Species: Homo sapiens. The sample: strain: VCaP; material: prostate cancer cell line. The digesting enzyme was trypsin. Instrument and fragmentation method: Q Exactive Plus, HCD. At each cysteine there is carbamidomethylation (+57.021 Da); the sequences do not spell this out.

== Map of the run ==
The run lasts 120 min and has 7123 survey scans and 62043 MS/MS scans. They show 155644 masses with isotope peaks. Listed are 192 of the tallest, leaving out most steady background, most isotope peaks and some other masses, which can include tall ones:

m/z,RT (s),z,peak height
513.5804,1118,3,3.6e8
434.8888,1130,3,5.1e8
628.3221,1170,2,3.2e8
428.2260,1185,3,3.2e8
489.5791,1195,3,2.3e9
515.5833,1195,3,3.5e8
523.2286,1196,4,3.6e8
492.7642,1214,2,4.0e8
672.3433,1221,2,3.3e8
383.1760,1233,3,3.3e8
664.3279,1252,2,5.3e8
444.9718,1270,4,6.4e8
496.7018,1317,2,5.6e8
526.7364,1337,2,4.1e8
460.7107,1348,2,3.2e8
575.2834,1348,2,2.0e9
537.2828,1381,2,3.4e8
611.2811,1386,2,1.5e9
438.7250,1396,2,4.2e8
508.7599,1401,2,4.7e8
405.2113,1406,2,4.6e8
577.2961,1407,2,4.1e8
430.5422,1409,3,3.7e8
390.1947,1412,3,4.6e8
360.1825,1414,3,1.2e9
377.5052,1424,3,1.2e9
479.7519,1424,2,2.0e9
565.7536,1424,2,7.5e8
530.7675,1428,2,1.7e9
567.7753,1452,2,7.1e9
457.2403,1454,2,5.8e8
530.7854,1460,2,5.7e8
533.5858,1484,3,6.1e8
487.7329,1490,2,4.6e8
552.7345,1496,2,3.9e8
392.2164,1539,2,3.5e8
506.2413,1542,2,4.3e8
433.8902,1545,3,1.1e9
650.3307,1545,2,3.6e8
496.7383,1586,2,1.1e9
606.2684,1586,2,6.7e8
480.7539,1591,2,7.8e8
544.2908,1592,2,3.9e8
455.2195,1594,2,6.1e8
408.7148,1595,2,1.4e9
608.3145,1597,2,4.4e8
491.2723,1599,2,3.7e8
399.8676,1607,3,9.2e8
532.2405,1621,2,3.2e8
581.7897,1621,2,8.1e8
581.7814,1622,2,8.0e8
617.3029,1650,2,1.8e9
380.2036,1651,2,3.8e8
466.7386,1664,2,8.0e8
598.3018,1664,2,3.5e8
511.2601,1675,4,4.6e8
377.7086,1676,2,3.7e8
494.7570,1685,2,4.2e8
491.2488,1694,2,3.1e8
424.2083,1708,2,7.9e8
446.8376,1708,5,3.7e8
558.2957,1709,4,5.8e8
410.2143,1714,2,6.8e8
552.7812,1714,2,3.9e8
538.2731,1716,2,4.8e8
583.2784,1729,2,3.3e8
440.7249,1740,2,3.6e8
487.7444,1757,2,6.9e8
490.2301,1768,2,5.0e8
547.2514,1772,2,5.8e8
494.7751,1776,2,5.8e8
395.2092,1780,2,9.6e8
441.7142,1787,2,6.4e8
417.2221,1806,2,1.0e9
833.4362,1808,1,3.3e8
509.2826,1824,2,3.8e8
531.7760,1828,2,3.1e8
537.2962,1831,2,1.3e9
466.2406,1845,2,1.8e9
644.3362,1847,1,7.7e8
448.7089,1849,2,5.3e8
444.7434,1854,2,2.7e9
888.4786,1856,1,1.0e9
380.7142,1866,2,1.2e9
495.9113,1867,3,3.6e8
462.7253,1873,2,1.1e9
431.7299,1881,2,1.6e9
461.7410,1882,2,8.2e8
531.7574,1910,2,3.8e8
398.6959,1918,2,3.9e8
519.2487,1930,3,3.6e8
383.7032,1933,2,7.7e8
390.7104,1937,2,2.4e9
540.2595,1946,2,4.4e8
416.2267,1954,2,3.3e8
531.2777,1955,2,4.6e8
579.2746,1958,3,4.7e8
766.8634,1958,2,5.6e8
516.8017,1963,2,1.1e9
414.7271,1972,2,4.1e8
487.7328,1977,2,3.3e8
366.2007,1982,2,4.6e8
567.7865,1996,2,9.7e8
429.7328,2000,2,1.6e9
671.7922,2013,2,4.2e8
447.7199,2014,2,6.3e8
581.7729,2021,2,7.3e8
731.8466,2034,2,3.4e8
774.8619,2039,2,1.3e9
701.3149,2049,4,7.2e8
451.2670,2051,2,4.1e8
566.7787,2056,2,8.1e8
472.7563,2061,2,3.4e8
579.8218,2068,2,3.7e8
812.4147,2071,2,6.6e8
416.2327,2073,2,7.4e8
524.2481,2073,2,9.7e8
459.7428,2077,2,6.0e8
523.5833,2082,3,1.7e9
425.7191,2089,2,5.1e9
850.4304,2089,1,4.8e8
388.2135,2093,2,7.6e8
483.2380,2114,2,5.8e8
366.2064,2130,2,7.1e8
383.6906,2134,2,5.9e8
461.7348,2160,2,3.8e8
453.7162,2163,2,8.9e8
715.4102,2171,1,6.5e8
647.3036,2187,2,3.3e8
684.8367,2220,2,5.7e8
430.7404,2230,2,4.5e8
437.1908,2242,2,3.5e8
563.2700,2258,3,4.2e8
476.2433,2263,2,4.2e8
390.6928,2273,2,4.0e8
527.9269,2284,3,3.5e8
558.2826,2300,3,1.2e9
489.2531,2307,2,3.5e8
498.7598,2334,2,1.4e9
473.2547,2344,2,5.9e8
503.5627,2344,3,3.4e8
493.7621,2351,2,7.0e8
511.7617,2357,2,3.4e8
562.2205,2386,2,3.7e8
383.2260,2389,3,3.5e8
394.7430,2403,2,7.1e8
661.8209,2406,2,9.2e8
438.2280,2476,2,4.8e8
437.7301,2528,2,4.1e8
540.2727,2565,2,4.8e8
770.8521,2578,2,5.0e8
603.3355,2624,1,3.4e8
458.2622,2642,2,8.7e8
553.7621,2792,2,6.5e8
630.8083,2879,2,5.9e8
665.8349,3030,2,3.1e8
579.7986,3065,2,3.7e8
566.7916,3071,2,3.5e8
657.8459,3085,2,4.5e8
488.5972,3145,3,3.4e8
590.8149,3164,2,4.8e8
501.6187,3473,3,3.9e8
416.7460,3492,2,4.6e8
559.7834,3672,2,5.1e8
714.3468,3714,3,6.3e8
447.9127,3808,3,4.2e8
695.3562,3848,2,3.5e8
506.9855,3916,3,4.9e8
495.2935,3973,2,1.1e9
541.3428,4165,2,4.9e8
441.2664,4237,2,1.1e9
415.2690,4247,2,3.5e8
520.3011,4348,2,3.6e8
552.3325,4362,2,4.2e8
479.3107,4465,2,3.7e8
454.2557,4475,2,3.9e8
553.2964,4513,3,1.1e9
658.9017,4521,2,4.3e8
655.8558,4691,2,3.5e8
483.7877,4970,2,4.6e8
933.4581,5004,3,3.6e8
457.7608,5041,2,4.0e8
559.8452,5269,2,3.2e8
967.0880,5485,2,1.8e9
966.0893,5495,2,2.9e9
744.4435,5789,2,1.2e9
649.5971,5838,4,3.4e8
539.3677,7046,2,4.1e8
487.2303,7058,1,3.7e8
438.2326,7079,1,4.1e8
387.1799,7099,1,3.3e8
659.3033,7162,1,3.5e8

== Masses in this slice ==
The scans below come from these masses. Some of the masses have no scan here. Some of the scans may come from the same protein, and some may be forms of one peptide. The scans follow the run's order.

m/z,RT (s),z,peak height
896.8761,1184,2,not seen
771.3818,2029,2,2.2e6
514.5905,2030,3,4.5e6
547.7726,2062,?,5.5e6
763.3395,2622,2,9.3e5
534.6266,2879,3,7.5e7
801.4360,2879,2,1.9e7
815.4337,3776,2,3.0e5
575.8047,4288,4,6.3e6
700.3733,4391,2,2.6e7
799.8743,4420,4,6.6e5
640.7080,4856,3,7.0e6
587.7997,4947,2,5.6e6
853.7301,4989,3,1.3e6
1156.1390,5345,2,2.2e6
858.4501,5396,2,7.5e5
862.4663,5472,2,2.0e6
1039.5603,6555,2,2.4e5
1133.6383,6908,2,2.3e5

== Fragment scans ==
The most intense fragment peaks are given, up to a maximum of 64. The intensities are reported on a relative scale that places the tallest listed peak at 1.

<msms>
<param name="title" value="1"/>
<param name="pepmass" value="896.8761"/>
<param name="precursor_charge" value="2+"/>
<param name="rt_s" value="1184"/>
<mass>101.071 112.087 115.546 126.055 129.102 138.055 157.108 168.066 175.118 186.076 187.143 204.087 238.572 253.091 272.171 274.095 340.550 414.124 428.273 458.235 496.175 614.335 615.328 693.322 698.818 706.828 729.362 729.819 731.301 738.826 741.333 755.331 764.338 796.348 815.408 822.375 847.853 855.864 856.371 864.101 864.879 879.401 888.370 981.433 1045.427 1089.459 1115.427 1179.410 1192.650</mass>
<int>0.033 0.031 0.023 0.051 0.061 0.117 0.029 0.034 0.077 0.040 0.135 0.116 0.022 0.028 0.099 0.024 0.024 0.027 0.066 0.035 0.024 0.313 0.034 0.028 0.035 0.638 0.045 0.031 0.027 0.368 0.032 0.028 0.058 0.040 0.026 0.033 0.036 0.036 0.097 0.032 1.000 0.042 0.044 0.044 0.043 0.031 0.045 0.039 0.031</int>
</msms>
Potential peptides:
- GGSN[Deamidated]GGSNVGM[Oxidation]EDGERPR [fairly confident]
Source protein: Protein PRRC2A (PRRC2A, P48634)
Annotation: 175.118 is y1; 272.171 is y2; 428.273 is y3; 614.335 is y5; 729.362 is y6; 738.826 is y14 2+; 796.348 is y15 2+; 731.301 is b9; 1179.410 is b13; 157.108 is y1-H2O; 1045.427 is y9-NH3; 706.828 is y14-CH4SO 2+; 729.819 is y14-H2O 2+; 764.338 is y15-CH4SO 2+; 414.124 is b6-NH3; 1115.427 is b13-CH4SO; 864.879 is precursor-CH4SO 2+; 888.370 is precursor-NH3 2+; 112.087 is imm R-NH3

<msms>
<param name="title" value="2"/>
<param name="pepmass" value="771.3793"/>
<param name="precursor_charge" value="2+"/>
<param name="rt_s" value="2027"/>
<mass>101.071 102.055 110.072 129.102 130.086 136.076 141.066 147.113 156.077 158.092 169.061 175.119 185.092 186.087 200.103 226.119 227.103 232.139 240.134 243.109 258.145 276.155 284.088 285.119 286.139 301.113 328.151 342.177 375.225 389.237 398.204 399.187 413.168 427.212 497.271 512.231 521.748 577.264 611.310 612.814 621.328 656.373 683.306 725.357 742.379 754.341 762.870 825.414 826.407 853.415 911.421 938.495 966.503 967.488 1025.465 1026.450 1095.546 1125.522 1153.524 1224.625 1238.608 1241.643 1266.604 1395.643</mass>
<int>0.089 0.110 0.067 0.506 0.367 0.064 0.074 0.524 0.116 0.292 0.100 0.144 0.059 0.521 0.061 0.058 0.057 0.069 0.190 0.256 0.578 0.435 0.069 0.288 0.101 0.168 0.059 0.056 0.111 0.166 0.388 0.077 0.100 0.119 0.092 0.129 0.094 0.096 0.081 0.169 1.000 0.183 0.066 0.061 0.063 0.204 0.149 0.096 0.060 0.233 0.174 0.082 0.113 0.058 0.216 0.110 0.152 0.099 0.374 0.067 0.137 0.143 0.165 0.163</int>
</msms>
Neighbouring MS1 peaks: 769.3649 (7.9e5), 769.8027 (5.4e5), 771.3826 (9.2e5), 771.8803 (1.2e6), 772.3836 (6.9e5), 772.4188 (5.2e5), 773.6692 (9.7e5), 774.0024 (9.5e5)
Potential peptides:
- NADPERVENQIEK [confident]
Source protein: Translation factor GUF1, mitochondrial (GUF1, Q8N442)
Annotation: 147.113 is y1; 276.155 is y2; 389.237 is y3; 1241.643 is y10; 621.328 is y10 2+; 186.087 is b2; 301.113 is b3; 683.306 is b6; 911.421 is b8; 1025.465 is b9; 1153.524 is b10; 577.264 is b10 2+; 1266.604 is b11; 1395.643 is b12; 129.102 is y1-H2O; 130.086 is y1-NH3; 258.145 is y2-H2O; 742.379 is y6-H2O; 1224.625 is y10-NH3; 612.814 is y10-NH3 2+; 169.061 is b2-NH3; 284.088 is b3-NH3; 158.092 is a2; 1125.522 is a10; 1238.608 is a11; 762.870 is precursor-NH3 2+; 227.103 is int(PE); 243.109 is int(NQ); 413.168 is int(ADPE); 611.310 is int(PERVE); 725.357 is int(PERVEN); 101.071 is imm Q; 102.055 is imm E

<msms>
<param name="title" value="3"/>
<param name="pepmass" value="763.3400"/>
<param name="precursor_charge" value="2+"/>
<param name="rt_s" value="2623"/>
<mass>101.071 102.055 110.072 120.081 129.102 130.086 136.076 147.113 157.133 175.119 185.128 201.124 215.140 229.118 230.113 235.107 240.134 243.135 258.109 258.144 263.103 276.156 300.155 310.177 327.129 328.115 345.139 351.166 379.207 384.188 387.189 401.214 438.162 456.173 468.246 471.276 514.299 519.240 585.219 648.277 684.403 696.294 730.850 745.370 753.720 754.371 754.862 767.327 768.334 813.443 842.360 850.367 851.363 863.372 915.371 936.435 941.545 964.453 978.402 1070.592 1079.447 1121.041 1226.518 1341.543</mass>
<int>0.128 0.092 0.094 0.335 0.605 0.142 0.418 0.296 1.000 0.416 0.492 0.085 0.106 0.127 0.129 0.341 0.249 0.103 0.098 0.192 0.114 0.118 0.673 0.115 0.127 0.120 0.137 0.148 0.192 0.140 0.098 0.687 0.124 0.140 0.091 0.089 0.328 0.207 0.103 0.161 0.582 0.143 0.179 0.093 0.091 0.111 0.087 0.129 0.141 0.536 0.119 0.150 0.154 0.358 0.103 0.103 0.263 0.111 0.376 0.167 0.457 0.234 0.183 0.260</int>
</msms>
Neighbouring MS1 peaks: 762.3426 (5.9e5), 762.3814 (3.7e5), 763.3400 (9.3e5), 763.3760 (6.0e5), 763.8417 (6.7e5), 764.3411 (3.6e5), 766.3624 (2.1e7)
Potential peptides:
- ALDFTDSQENEEK [confident]
Source protein: Ubiquitin carboxyl-terminal hydrolase 1 (USP1, O94782)
Annotation: 147.113 is y1; 276.156 is y2; 519.240 is y4; 648.277 is y5; 863.372 is y7; 978.402 is y8; 1079.447 is y9; 1226.518 is y10; 1341.543 is y11; 185.128 is b2; 300.155 is b3; 129.102 is y1-H2O; 130.086 is y1-NH3; 258.144 is y2-H2O; 387.189 is y3-H2O; 157.133 is a2; 327.129 is int(SQE-H2O); 345.139 is int(SQE); 101.071 is imm Q; 102.055 is imm E; 120.081 is imm F

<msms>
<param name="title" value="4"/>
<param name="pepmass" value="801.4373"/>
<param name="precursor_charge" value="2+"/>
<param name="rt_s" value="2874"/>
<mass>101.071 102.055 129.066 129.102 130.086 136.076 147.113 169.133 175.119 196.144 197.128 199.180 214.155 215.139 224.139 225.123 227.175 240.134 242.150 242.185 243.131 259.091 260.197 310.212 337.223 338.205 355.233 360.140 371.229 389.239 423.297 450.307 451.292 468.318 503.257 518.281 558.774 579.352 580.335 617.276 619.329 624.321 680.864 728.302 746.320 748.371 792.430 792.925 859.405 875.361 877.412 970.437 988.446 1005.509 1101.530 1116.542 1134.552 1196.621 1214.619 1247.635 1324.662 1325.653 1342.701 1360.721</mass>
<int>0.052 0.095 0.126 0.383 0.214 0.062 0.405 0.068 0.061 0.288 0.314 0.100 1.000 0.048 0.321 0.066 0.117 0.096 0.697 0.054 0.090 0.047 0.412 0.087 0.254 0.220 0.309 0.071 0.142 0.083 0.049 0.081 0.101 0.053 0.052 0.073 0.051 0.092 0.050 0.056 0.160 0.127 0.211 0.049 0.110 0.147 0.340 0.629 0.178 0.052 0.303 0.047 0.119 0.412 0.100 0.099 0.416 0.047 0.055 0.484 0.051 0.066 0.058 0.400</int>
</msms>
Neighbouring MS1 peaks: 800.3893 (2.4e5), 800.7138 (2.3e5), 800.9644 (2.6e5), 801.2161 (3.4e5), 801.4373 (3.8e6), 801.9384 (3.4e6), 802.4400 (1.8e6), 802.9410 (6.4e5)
Potential peptides:
- QIILEKEETEELK [confident]
Source protein: X-ray repair cross-complementing protein 6 (XRCC6, P12956)
Annotation: 147.113 is y1; 260.197 is y2; 389.239 is y3; 518.281 is y4; 619.329 is y5; 748.371 is y6; 877.412 is y7; 1005.509 is y8; 503.257 is y8 2+; 1134.552 is y9; 1247.635 is y10; 624.321 is y10 2+; 1360.721 is y11; 680.864 is y11 2+; 242.150 is b2; 355.233 is b3; 468.318 is b4; 129.102 is y1-H2O; 130.086 is y1-NH3; 242.185 is y2-H2O; 371.229 is y3-H2O; 859.405 is y7-H2O; 1116.542 is y9-H2O; 558.774 is y9-H2O 2+; 1342.701 is y11-H2O; 224.139 is b2-H2O; 225.123 is b2-NH3; 337.223 is b3-H2O; 338.205 is b3-NH3; 450.307 is b4-H2O; 451.292 is b4-NH3; 579.352 is b5-H2O; 580.335 is b5-NH3; 1324.662 is b11-H2O; 1325.653 is b11-NH3; 101.071 is a1; 214.155 is a2; 792.430 is precursor-H2O 2+; 792.925 is precursor-NH3 2+; 199.180 is int(II-CO); 215.139 is int(LE-CO); 227.175 is int(II); 243.131 is int(LE); 259.091 is int(EE); 360.140 is int(EET); 102.055 is imm E

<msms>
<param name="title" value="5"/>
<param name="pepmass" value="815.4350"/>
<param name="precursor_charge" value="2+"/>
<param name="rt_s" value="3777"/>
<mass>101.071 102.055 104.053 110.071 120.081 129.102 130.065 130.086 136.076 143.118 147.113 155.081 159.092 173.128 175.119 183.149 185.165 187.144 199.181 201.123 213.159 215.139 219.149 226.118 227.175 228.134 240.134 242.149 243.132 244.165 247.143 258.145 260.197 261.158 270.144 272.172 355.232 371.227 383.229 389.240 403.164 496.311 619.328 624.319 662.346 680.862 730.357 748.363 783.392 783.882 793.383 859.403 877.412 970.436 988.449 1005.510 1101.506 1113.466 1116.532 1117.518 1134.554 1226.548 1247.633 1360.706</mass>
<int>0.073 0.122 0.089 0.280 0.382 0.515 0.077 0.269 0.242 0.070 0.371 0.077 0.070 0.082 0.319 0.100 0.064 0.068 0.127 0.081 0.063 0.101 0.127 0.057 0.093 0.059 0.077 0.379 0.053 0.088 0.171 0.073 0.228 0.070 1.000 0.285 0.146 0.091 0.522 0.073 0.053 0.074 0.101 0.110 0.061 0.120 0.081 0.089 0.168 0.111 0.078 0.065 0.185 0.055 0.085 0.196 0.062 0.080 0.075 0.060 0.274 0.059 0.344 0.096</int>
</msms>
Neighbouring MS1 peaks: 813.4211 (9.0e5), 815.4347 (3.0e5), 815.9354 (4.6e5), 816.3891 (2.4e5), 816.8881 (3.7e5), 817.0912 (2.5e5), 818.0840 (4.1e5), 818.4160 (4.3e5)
Relative to scan 4, the neutral mass is about 28.00 Da heavier. The peaks in common include that scan's y6, y7, y8, y9, y10, y10 2+, y11 and y11 2+. Shifted by that mass: scan 4's b2 to 270.144, b3 to 383.229, b4 to 496.311.
Potential peptides:
- [Formyl]-QIILEKEETEELK [fairly confident]
Source protein: X-ray repair cross-complementing protein 6 (XRCC6, P12956)
Annotation: 147.113 is y1; 260.197 is y2; 389.240 is y3; 619.328 is y5; 748.363 is y6; 877.412 is y7; 1005.510 is y8; 1134.554 is y9; 1247.633 is y10; 624.319 is y10 2+; 1360.706 is y11; 680.862 is y11 2+; 270.144 is b2; 383.229 is b3; 496.311 is b4; 129.102 is y1-H2O; 130.086 is y1-NH3; 371.227 is y3-H2O; 730.357 is y6-H2O; 859.403 is y7-H2O; 1116.532 is y9-H2O; 1117.518 is y9-NH3; 242.149 is a2; 355.232 is a3; 199.181 is int(II-CO); 215.139 is int(LE-CO); 227.175 is int(II); 240.134 is int(EK-H2O); 243.132 is int(LE); 258.145 is int(EK); 101.071 is imm Q; 102.055 is imm E

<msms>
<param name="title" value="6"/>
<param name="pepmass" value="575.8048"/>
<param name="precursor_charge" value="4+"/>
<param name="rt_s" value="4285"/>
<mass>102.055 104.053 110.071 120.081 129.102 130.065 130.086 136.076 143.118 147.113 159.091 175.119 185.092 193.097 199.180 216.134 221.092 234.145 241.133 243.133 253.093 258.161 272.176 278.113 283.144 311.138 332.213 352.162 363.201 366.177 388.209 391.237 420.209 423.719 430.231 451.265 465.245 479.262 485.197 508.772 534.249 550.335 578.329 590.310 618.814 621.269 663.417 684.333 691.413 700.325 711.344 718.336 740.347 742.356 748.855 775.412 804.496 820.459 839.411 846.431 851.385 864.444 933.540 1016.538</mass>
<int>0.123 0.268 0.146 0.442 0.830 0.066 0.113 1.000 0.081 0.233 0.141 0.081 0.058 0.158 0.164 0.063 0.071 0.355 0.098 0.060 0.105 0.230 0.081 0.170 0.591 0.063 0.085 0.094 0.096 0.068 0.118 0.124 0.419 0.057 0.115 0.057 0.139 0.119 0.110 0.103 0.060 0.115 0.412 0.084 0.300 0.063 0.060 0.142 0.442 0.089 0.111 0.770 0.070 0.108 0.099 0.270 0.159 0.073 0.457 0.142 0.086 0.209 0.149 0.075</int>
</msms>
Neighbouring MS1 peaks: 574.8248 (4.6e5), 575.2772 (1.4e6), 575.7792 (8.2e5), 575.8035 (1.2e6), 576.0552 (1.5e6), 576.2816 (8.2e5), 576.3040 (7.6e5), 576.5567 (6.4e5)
Potential peptides:
- LLDHVLIEMGYGLKPSGQDSK [confident]
Source protein: Tudor domain-containing protein 1 (TDRD1, Q9BXT4)
Annotation: 147.113 is y1; 234.145 is y2; 534.249 is y5; 718.336 is y7; 846.431 is y8; 423.719 is y8 2+; 1016.538 is y10; 508.772 is y10 2+; 618.814 is y12 2+; 684.333 is y13 2+; 748.855 is y14 2+; 479.262 is b4; 578.329 is b5; 691.413 is b6; 804.496 is b7; 933.540 is b8; 129.102 is y1-H2O; 130.086 is y1-NH3; 216.134 is y2-H2O; 700.325 is y7-H2O; 740.347 is y14-NH3 2+; 199.180 is a2; 451.265 is a4; 550.335 is a5; 663.417 is a6; 185.092 is int(PS); 193.097 is int(GY-CO); 221.092 is int(GY); 243.133 is int(IE); 253.093 is int(DH); 278.113 is int(GYG); 352.162 is int(DHV); 366.177 is int(LDH); 465.245 is int(LDHV); 485.197 is int(PSGQD); 102.055 is imm E; 104.053 is imm M; 110.071 is imm H; 136.076 is imm Y

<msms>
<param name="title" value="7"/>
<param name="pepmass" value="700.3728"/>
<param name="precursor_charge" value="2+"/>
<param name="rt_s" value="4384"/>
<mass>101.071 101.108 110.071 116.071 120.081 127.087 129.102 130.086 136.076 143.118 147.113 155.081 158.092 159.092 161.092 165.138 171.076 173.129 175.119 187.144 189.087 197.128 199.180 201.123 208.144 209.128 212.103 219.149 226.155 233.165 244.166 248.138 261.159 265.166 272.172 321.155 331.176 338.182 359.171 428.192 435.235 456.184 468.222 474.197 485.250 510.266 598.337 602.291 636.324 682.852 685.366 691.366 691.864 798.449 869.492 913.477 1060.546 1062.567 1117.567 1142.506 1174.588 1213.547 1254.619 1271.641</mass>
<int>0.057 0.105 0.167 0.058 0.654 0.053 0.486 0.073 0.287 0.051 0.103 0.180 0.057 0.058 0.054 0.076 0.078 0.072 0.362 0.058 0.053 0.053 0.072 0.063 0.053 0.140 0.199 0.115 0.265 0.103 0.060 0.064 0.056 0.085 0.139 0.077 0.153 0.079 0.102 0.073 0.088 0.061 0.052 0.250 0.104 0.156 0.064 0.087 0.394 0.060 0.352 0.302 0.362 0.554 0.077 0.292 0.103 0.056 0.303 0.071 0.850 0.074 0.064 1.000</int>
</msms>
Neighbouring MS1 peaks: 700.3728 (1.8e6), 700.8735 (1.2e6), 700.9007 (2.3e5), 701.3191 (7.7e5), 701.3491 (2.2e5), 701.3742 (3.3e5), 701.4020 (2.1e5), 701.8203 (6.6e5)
Potential peptides:
- KPGGFDISLFYR [confident]
Source protein: X-ray repair cross-complementing protein 6 (XRCC6, P12956)
Annotation: 175.119 is y1; 338.182 is y2; 485.250 is y3; 598.337 is y4; 685.366 is y5; 798.449 is y6; 913.477 is y7; 1060.546 is y8; 1117.567 is y9; 1174.588 is y10; 1271.641 is y11; 636.324 is y11 2+; 226.155 is b2; 602.291 is b6; 1062.567 is b10; 158.092 is y1-NH3; 321.155 is y2-NH3; 468.222 is y3-NH3; 1254.619 is y11-NH3; 208.144 is b2-H2O; 209.128 is b2-NH3; 265.166 is b3-H2O; 101.108 is a1; 691.366 is precursor-H2O 2+; 691.864 is precursor-NH3 2+; 127.087 is int(PG-CO); 155.081 is int(PG); 173.129 is int(IS-CO); 201.123 is int(IS); 212.103 is int(PGG); 233.165 is int(LF-CO); 261.159 is int(LF); 359.171 is int(PGGF); 474.197 is int(PGGFD); 120.081 is imm F; 136.076 is imm Y

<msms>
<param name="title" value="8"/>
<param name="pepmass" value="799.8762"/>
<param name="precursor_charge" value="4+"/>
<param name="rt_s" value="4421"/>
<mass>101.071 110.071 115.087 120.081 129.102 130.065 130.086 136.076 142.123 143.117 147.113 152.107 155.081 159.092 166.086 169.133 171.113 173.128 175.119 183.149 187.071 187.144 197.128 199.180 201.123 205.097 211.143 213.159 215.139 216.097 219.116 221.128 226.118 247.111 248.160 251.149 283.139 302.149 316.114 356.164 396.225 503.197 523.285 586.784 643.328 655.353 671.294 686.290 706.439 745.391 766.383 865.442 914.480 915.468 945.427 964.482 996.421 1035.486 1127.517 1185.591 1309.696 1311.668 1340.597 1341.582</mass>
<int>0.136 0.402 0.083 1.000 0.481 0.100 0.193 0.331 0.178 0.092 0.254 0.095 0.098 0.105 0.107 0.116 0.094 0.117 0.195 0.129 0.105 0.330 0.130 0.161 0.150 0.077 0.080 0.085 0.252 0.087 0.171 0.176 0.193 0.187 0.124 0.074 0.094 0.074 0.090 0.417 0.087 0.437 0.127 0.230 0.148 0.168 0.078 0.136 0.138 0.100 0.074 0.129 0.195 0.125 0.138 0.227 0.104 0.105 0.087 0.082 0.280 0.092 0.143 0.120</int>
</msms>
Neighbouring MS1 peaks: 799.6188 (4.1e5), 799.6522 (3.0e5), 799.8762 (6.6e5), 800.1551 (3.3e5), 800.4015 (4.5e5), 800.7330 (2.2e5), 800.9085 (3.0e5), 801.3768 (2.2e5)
Potential peptides:
- LTFGESLM[Oxidation]THAMTFTAVSEKDDQDGAFTK with an M+2 precursor [tentative]
- LTFGESLMTHAM[Oxidation]TFTAVSEKDDQDGAFTK with an M+2 precursor [tentative]
Source protein: Bleomycin hydrolase (BLMH, Q13867)
Annotation for the first candidate: 147.113 is y1; 248.160 is y2; 523.285 is y5; 996.421 is y9; 1340.597 is y12; 215.139 is b2; 129.102 is y1-H2O; 130.086 is y1-NH3; 197.128 is b2-H2O; 187.144 is a2; 101.071 is imm Q; 110.071 is imm H; 120.081 is imm F

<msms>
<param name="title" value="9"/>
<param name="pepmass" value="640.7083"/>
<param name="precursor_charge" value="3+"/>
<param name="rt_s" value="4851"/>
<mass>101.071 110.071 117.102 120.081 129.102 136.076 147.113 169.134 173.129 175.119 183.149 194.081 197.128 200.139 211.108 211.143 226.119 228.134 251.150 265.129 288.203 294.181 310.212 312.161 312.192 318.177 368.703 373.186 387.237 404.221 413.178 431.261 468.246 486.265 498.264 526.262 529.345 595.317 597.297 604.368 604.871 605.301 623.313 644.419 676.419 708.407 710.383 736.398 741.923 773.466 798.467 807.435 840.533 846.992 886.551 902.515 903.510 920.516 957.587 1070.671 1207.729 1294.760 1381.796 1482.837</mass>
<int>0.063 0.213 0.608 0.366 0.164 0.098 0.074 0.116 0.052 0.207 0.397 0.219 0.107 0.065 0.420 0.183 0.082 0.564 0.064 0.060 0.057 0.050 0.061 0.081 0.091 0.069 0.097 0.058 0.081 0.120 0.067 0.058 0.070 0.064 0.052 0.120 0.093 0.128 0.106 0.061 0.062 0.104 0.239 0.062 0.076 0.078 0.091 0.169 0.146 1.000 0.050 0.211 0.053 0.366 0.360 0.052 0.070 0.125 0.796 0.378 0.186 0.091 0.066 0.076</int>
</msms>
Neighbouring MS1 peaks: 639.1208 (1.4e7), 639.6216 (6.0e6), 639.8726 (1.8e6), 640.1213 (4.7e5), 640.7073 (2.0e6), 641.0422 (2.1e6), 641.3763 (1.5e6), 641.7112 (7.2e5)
Potential peptides:
- VQPITSSHLALPFQIIR [confident]
Source protein: Tudor domain-containing protein 1 (TDRD1, Q9BXT4)
Annotation: 175.119 is y1; 288.203 is y2; 529.345 is y4; 676.419 is y5; 773.466 is y6; 387.237 is y6 2+; 886.551 is y7; 957.587 is y8; 1070.671 is y9; 1207.729 is y10; 604.368 is y10 2+; 1294.760 is y11; 1381.796 is y12; 1482.837 is y13; 741.923 is y13 2+; 798.467 is y14 2+; 846.992 is y15 2+; 228.134 is b2; 902.515 is y16-NH3 2+; 211.108 is b2-NH3; 200.139 is a2; 183.149 is int(PI-CO); 211.143 is int(PI); 226.119 is int(QP); 251.150 is int(HL); 294.181 is int(PIT-H2O); 312.192 is int(PIT); 373.186 is int(PFQ); 413.178 is int(TSSH); 623.313 is int(PITSSH); 101.071 is imm Q; 110.071 is imm H; 120.081 is imm F; 604.871 is y10 2+ iso1

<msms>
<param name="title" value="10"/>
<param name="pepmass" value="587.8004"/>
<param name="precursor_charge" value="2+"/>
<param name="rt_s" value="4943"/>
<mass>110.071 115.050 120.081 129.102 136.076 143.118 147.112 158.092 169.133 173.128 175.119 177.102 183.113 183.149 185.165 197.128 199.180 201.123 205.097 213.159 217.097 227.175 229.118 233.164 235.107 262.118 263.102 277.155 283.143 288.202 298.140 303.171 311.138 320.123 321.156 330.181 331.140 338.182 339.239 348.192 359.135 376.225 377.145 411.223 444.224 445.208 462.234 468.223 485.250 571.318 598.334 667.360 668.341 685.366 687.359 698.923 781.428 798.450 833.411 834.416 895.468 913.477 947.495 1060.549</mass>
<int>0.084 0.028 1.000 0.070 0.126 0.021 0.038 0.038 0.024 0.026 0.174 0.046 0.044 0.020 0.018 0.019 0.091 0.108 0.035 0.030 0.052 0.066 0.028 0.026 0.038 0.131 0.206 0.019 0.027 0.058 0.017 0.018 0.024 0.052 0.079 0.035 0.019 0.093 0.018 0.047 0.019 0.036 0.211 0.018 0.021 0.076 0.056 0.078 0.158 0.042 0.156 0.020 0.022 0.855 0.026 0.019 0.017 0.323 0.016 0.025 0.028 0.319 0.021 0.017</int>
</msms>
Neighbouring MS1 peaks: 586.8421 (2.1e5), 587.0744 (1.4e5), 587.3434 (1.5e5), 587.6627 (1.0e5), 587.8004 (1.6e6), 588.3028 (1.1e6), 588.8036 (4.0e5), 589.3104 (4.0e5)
Compared with scan 7, this peptide measures about 225.14 Da lighter. Shared peaks include scan 7's y1, y2, y3, y4, y5, y6, y7 and y8. Moved by the same mass: scan 7's b6 to 377.145 (b4 here).
Potential peptides:
- GGFDISLFYR [confident]
Source protein: X-ray repair cross-complementing protein 6 (XRCC6, P12956)
Annotation: 175.119 is y1; 338.182 is y2; 485.250 is y3; 598.334 is y4; 685.366 is y5; 798.450 is y6; 913.477 is y7; 1060.549 is y8; 115.050 is b2; 262.118 is b3; 377.145 is b4; 158.092 is y1-NH3; 321.156 is y2-NH3; 468.223 is y3-NH3; 667.360 is y5-H2O; 668.341 is y5-NH3; 781.428 is y6-NH3; 895.468 is y7-H2O; 359.135 is b4-H2O; 173.128 is int(IS-CO); 177.102 is int(GF-CO); 183.113 is int(IS-H2O); 201.123 is int(IS); 205.097 is int(GF); 229.118 is int(DI); 235.107 is int(FD-CO); 263.102 is int(FD); 283.143 is int(FY-CO); 311.138 is int(FY); 320.123 is int(GFD); 330.181 is int(SLF-H2O); 348.192 is int(SLF); 120.081 is imm F; 136.076 is imm Y

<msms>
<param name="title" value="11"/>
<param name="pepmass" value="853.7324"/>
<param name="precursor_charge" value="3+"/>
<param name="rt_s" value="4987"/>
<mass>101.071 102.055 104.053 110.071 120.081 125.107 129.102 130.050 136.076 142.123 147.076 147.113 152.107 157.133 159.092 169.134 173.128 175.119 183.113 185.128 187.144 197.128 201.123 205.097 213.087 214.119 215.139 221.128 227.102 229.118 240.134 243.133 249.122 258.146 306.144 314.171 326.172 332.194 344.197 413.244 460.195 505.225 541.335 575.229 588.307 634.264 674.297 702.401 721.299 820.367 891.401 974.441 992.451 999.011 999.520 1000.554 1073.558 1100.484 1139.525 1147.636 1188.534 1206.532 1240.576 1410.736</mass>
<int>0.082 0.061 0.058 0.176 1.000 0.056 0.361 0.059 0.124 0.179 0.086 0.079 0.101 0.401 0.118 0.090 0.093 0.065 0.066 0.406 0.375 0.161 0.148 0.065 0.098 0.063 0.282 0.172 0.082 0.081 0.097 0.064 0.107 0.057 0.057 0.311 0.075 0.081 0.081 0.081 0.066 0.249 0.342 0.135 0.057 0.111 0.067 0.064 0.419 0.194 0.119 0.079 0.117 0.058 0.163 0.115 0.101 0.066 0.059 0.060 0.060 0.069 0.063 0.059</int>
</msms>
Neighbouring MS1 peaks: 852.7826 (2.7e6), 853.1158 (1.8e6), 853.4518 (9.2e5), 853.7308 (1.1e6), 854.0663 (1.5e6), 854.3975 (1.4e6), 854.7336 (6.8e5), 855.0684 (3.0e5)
Potential peptides:
- LTFGESLMTHAMTFTAVSEKDDQ [fairly confident]
Source protein: Bleomycin hydrolase (BLMH, Q13867)
Annotation: 147.076 is y1; 505.225 is y4; 634.264 is y5; 721.299 is y6; 820.367 is y7; 891.401 is y8; 992.451 is y9; 1139.525 is y10; 1240.576 is y11; 215.139 is b2; 130.050 is y1-NH3; 974.441 is y9-H2O; 197.128 is b2-H2O; 344.197 is b3-H2O; 187.144 is a2; 173.128 is int(SL-CO); 183.113 is int(SL-H2O); 201.123 is int(SL); 205.097 is int(FG); 221.128 is int(TF-CO); 240.134 is int(EK-H2O); 249.122 is int(TF); 258.146 is int(EK); 306.144 is int(TFG); 101.071 is imm Q; 102.055 is imm E; 104.053 is imm M; 110.071 is imm H; 120.081 is imm F

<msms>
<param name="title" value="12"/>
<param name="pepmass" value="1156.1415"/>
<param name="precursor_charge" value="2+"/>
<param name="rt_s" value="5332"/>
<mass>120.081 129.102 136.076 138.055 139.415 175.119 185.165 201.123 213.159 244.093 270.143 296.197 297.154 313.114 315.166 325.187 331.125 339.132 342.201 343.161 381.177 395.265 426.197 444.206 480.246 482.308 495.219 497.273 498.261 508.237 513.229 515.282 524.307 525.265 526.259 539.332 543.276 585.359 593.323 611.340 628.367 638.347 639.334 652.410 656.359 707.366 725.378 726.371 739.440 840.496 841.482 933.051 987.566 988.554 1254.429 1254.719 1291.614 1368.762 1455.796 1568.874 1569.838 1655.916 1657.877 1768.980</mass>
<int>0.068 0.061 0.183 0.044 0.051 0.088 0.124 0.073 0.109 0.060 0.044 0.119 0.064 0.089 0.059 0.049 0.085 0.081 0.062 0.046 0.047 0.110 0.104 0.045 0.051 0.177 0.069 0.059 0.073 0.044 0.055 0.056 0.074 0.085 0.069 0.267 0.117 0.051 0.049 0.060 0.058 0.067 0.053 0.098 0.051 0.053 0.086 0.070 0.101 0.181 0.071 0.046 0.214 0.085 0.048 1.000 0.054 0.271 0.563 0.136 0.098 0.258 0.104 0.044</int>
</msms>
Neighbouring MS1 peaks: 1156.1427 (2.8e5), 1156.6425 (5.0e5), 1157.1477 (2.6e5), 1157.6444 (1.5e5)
Potential peptides:
- LVENSLSISNPGLFTSLGPPLR [confident]
Source protein: Tudor domain-containing protein 1 (TDRD1, Q9BXT4)
Annotation: 175.119 is y1; 482.308 is y4; 539.332 is y5; 652.410 is y6; 739.440 is y7; 840.496 is y8; 987.566 is y9; 1254.719 is y12; 1368.762 is y13; 1455.796 is y14; 1568.874 is y15; 1655.916 is y16; 1768.980 is y17; 213.159 is b2; 342.201 is b3; 543.276 is b5; 656.359 is b6; 525.265 is b5-H2O; 638.347 is b6-H2O; 639.334 is b6-NH3; 725.378 is b7-H2O; 726.371 is b7-NH3; 185.165 is a2; 515.282 is a5; 628.367 is a6; 201.123 is int(SL); 244.093 is int(EN); 297.154 is int(NSL-H2O); 313.114 is int(ENS-H2O); 315.166 is int(NSL); 331.125 is int(ENS); 343.161 is int(VEN); 444.206 is int(ENSL); 120.081 is imm F

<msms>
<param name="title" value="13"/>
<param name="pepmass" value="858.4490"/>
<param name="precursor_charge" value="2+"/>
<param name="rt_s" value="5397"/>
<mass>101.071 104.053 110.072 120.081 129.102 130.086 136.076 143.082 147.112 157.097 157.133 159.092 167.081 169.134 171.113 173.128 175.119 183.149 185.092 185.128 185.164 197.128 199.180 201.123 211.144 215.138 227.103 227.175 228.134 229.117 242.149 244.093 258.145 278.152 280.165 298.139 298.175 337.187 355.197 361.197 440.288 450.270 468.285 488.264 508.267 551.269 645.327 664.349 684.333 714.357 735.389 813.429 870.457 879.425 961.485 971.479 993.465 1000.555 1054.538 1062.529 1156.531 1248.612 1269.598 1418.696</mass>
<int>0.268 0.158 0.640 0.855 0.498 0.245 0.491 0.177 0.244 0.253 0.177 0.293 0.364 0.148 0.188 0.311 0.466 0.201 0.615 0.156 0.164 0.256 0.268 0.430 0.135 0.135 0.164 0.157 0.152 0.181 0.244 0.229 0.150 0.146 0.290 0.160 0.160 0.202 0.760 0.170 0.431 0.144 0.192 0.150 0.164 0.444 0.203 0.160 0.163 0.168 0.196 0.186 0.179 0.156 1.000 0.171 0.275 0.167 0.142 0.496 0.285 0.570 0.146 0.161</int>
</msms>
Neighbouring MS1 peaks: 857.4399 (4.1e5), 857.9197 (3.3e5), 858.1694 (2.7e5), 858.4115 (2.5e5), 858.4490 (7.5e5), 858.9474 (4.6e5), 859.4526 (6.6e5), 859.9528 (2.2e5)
Potential peptides:
- PSLGIWTPEAICLMK [confident]
Source protein: Tudor domain-containing protein 1 (TDRD1, Q9BXT4)
Annotation: 147.112 is y1; 278.152 is y2; 551.269 is y4; 664.349 is y5; 735.389 is y6; 961.485 is y8; 1062.529 is y9; 1248.612 is y10; 1418.696 is y12; 185.092 is b2; 298.175 is b3; 355.197 is b4; 468.285 is b5; 129.102 is y1-H2O; 130.086 is y1-NH3; 167.081 is b2-H2O; 280.165 is b3-H2O; 337.187 is b4-H2O; 450.270 is b5-H2O; 157.097 is a2; 440.288 is a5; 157.133 is int(AI-CO); 171.113 is int(LG); 173.128 is int(SL-CO); 185.128 is int(AI); 201.123 is int(SL); 227.103 is int(PE); 258.145 is int(SLG); 298.139 is int(PEA); 684.333 is int(PEAICL); 104.053 is imm M; 159.092 is imm W

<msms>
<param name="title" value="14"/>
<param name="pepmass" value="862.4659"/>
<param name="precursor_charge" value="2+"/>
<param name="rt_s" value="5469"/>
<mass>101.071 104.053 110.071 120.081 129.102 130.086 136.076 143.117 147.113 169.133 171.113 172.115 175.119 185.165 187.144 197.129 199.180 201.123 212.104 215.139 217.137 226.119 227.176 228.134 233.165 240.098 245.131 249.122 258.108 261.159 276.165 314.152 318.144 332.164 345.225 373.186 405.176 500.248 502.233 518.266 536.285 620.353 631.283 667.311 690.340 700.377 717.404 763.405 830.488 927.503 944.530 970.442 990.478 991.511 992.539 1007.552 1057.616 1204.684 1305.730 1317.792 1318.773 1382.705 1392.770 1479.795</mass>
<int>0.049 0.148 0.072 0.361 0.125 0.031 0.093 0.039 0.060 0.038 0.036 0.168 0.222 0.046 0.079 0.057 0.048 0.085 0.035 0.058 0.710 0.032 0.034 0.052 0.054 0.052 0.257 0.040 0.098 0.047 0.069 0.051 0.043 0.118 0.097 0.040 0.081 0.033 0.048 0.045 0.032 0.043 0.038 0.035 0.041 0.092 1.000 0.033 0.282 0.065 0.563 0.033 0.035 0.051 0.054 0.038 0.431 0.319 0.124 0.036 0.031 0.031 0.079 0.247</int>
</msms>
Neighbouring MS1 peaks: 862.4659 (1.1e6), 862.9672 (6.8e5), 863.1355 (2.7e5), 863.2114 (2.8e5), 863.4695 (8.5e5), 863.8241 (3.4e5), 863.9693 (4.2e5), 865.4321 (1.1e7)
Potential peptides:
- MISSTFLNLPFQGIR [confident]
Source protein: Tudor domain-containing protein 1 (TDRD1, Q9BXT4)
Annotation: 175.119 is y1; 345.225 is y3; 620.353 is y5; 717.404 is y6; 830.488 is y7; 944.530 is y8; 1057.616 is y9; 1204.684 is y10; 1305.730 is y11; 1392.770 is y12; 1479.795 is y13; 245.131 is b2; 332.164 is b3; 667.311 is b6; 700.377 is y6-NH3; 927.503 is y8-NH3; 314.152 is b3-H2O; 502.233 is b5-H2O; 217.137 is a2; 143.117 is int(GI-CO); 171.113 is int(GI); 201.123 is int(IS); 228.134 is int(LN); 233.165 is int(FL-CO); 249.122 is int(TF); 261.159 is int(FL); 373.186 is int(PFQ); 101.071 is imm Q; 104.053 is imm M; 120.081 is imm F

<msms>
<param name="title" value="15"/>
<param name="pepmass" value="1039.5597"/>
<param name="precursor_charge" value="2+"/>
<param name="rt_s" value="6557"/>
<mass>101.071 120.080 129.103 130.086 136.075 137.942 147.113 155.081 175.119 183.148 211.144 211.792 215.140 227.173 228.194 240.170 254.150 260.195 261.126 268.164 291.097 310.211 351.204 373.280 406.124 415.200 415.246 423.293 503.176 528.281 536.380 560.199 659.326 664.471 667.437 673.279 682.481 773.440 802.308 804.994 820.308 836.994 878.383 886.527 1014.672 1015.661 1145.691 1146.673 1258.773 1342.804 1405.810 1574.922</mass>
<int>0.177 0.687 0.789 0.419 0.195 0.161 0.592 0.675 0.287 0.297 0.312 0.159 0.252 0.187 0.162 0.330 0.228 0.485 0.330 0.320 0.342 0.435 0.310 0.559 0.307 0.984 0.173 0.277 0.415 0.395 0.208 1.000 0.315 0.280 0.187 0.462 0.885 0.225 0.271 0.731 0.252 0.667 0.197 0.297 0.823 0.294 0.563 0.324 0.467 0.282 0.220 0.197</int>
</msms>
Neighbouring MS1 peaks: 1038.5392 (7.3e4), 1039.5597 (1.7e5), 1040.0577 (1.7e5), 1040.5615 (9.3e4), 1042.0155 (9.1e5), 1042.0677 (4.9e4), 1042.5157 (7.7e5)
Potential peptides:
- [Formyl]-FDDPGLM[Oxidation]LMGFKPLVLLK [fairly confident]
Source protein: X-ray repair cross-complementing protein 6 (XRCC6, P12956)
Annotation: 147.113 is y1; 260.195 is y2; 373.280 is y3; 682.481 is y6; 1014.672 is y9; 1145.691 is y10; 1258.773 is y11; 1405.810 is y12; 836.994 is y15 2+; 291.097 is b2; 406.124 is b3; 503.176 is b4; 560.199 is b5; 673.279 is b6; 820.308 is b7; 129.103 is y1-H2O; 130.086 is y1-NH3; 804.994 is y15-CH4SO 2+; 802.308 is b7-H2O; 155.081 is int(PG); 183.148 is int(PL-CO); 211.144 is int(PL); 227.173 is int(LL); 261.126 is int(LM[Oxidation]); 268.164 is int(PGL); 310.211 is int(PLV); 415.200 is int(PGLM[Oxidation]); 423.293 is int(PLVL); 528.281 is int(PGLM[Oxidation]L); 536.380 is int(PLVLL); 659.326 is int(PGLM[Oxidation]LM); 120.080 is imm F

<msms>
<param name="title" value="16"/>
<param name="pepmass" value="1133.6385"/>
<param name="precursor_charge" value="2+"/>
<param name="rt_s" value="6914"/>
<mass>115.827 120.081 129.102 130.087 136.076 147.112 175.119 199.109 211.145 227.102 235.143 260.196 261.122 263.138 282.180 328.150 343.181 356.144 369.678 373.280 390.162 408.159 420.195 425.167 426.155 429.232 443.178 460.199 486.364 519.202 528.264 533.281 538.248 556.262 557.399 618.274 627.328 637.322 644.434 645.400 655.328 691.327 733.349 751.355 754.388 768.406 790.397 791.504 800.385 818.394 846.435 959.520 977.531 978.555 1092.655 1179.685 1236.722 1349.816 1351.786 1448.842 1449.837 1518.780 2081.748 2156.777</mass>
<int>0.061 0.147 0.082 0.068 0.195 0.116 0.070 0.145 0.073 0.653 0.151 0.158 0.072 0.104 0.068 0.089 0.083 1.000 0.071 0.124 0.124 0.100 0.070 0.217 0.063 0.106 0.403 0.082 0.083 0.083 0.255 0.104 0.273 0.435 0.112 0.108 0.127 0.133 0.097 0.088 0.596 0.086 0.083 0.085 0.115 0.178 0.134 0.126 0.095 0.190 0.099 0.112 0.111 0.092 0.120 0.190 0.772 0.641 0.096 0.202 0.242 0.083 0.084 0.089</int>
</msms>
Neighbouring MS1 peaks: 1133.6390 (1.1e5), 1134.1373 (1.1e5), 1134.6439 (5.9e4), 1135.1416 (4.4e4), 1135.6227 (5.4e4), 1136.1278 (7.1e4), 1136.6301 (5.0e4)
Potential peptides:
- VYPEESLVIGSSTLFSALLIK [confident]
Source protein: X-ray repair cross-complementing protein 6 (XRCC6, P12956)
Annotation: 147.112 is y1; 260.196 is y2; 373.280 is y3; 486.364 is y4; 557.399 is y5; 644.434 is y6; 791.504 is y7; 1092.655 is y10; 1179.685 is y11; 1236.722 is y12; 1349.816 is y13; 263.138 is b2; 618.274 is b5; 818.394 is b7; 129.102 is y1-H2O; 130.087 is y1-NH3; 800.385 is b7-H2O; 235.143 is a2; 790.397 is a7; 356.144 is int(PEE); 390.162 is int(YPE); 429.232 is int(ESLV); 443.178 is int(PEES); 556.262 is int(PEESL); 655.328 is int(PEESLV); 120.081 is imm F; 136.076 is imm Y

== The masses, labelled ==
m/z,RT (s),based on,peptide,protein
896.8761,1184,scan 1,GGSN[Deamidated]GGSNVGM[Oxidation]EDGERPR,PRRC2A
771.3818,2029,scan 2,NADPERVENQIEK,GUF1
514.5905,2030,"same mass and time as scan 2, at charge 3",NADPERVENQIEK,GUF1
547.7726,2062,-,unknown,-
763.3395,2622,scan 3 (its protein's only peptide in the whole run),ALDFTDSQENEEK,USP1 (rests on one peptide)
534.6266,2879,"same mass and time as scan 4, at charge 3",QIILEKEETEELK,XRCC6
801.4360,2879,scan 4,QIILEKEETEELK,XRCC6
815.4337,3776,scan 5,[Formyl]-QIILEKEETEELK,XRCC6
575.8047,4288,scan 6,LLDHVLIEMGYGLKPSGQDSK,TDRD1
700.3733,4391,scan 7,KPGGFDISLFYR,XRCC6
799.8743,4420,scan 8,LTFGESLM[Oxidation]THAMTFTAVSEKDDQDGAFTK with an M+2 precursor (site uncertain),BLMH
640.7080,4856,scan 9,VQPITSSHLALPFQIIR,TDRD1
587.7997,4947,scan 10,GGFDISLFYR,XRCC6
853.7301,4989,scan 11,LTFGESLMTHAMTFTAVSEKDDQ,BLMH
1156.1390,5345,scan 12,LVENSLSISNPGLFTSLGPPLR,TDRD1
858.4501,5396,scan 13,PSLGIWTPEAICLMK,TDRD1
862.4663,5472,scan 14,MISSTFLNLPFQGIR,TDRD1
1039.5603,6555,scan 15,[Formyl]-FDDPGLM[Oxidation]LMGFKPLVLLK,XRCC6
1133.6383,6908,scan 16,VYPEESLVIGSSTLFSALLIK,XRCC6

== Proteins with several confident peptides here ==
- Scans 4, 5, 7, 10, 15 and 16: 5 peptides of X-ray repair cross-complementing protein 6 (XRCC6, P12956). These scans cover residues 207-218, 326-338, 340-357 and 368-388 of its 609 residues.
- Scans 6, 9, 12, 13 and 14: 5 peptides of Tudor domain-containing protein 1 (TDRD1, Q9BXT4). These scans cover residues 145-166, 435-455, 614-628, 813-827 and 1038-1054 of its 1180 residues.
- Scans 8 and 11: 2 peptides of Bleomycin hydrolase (BLMH, Q13867). These scans cover residues 363-391 of its 455 residues.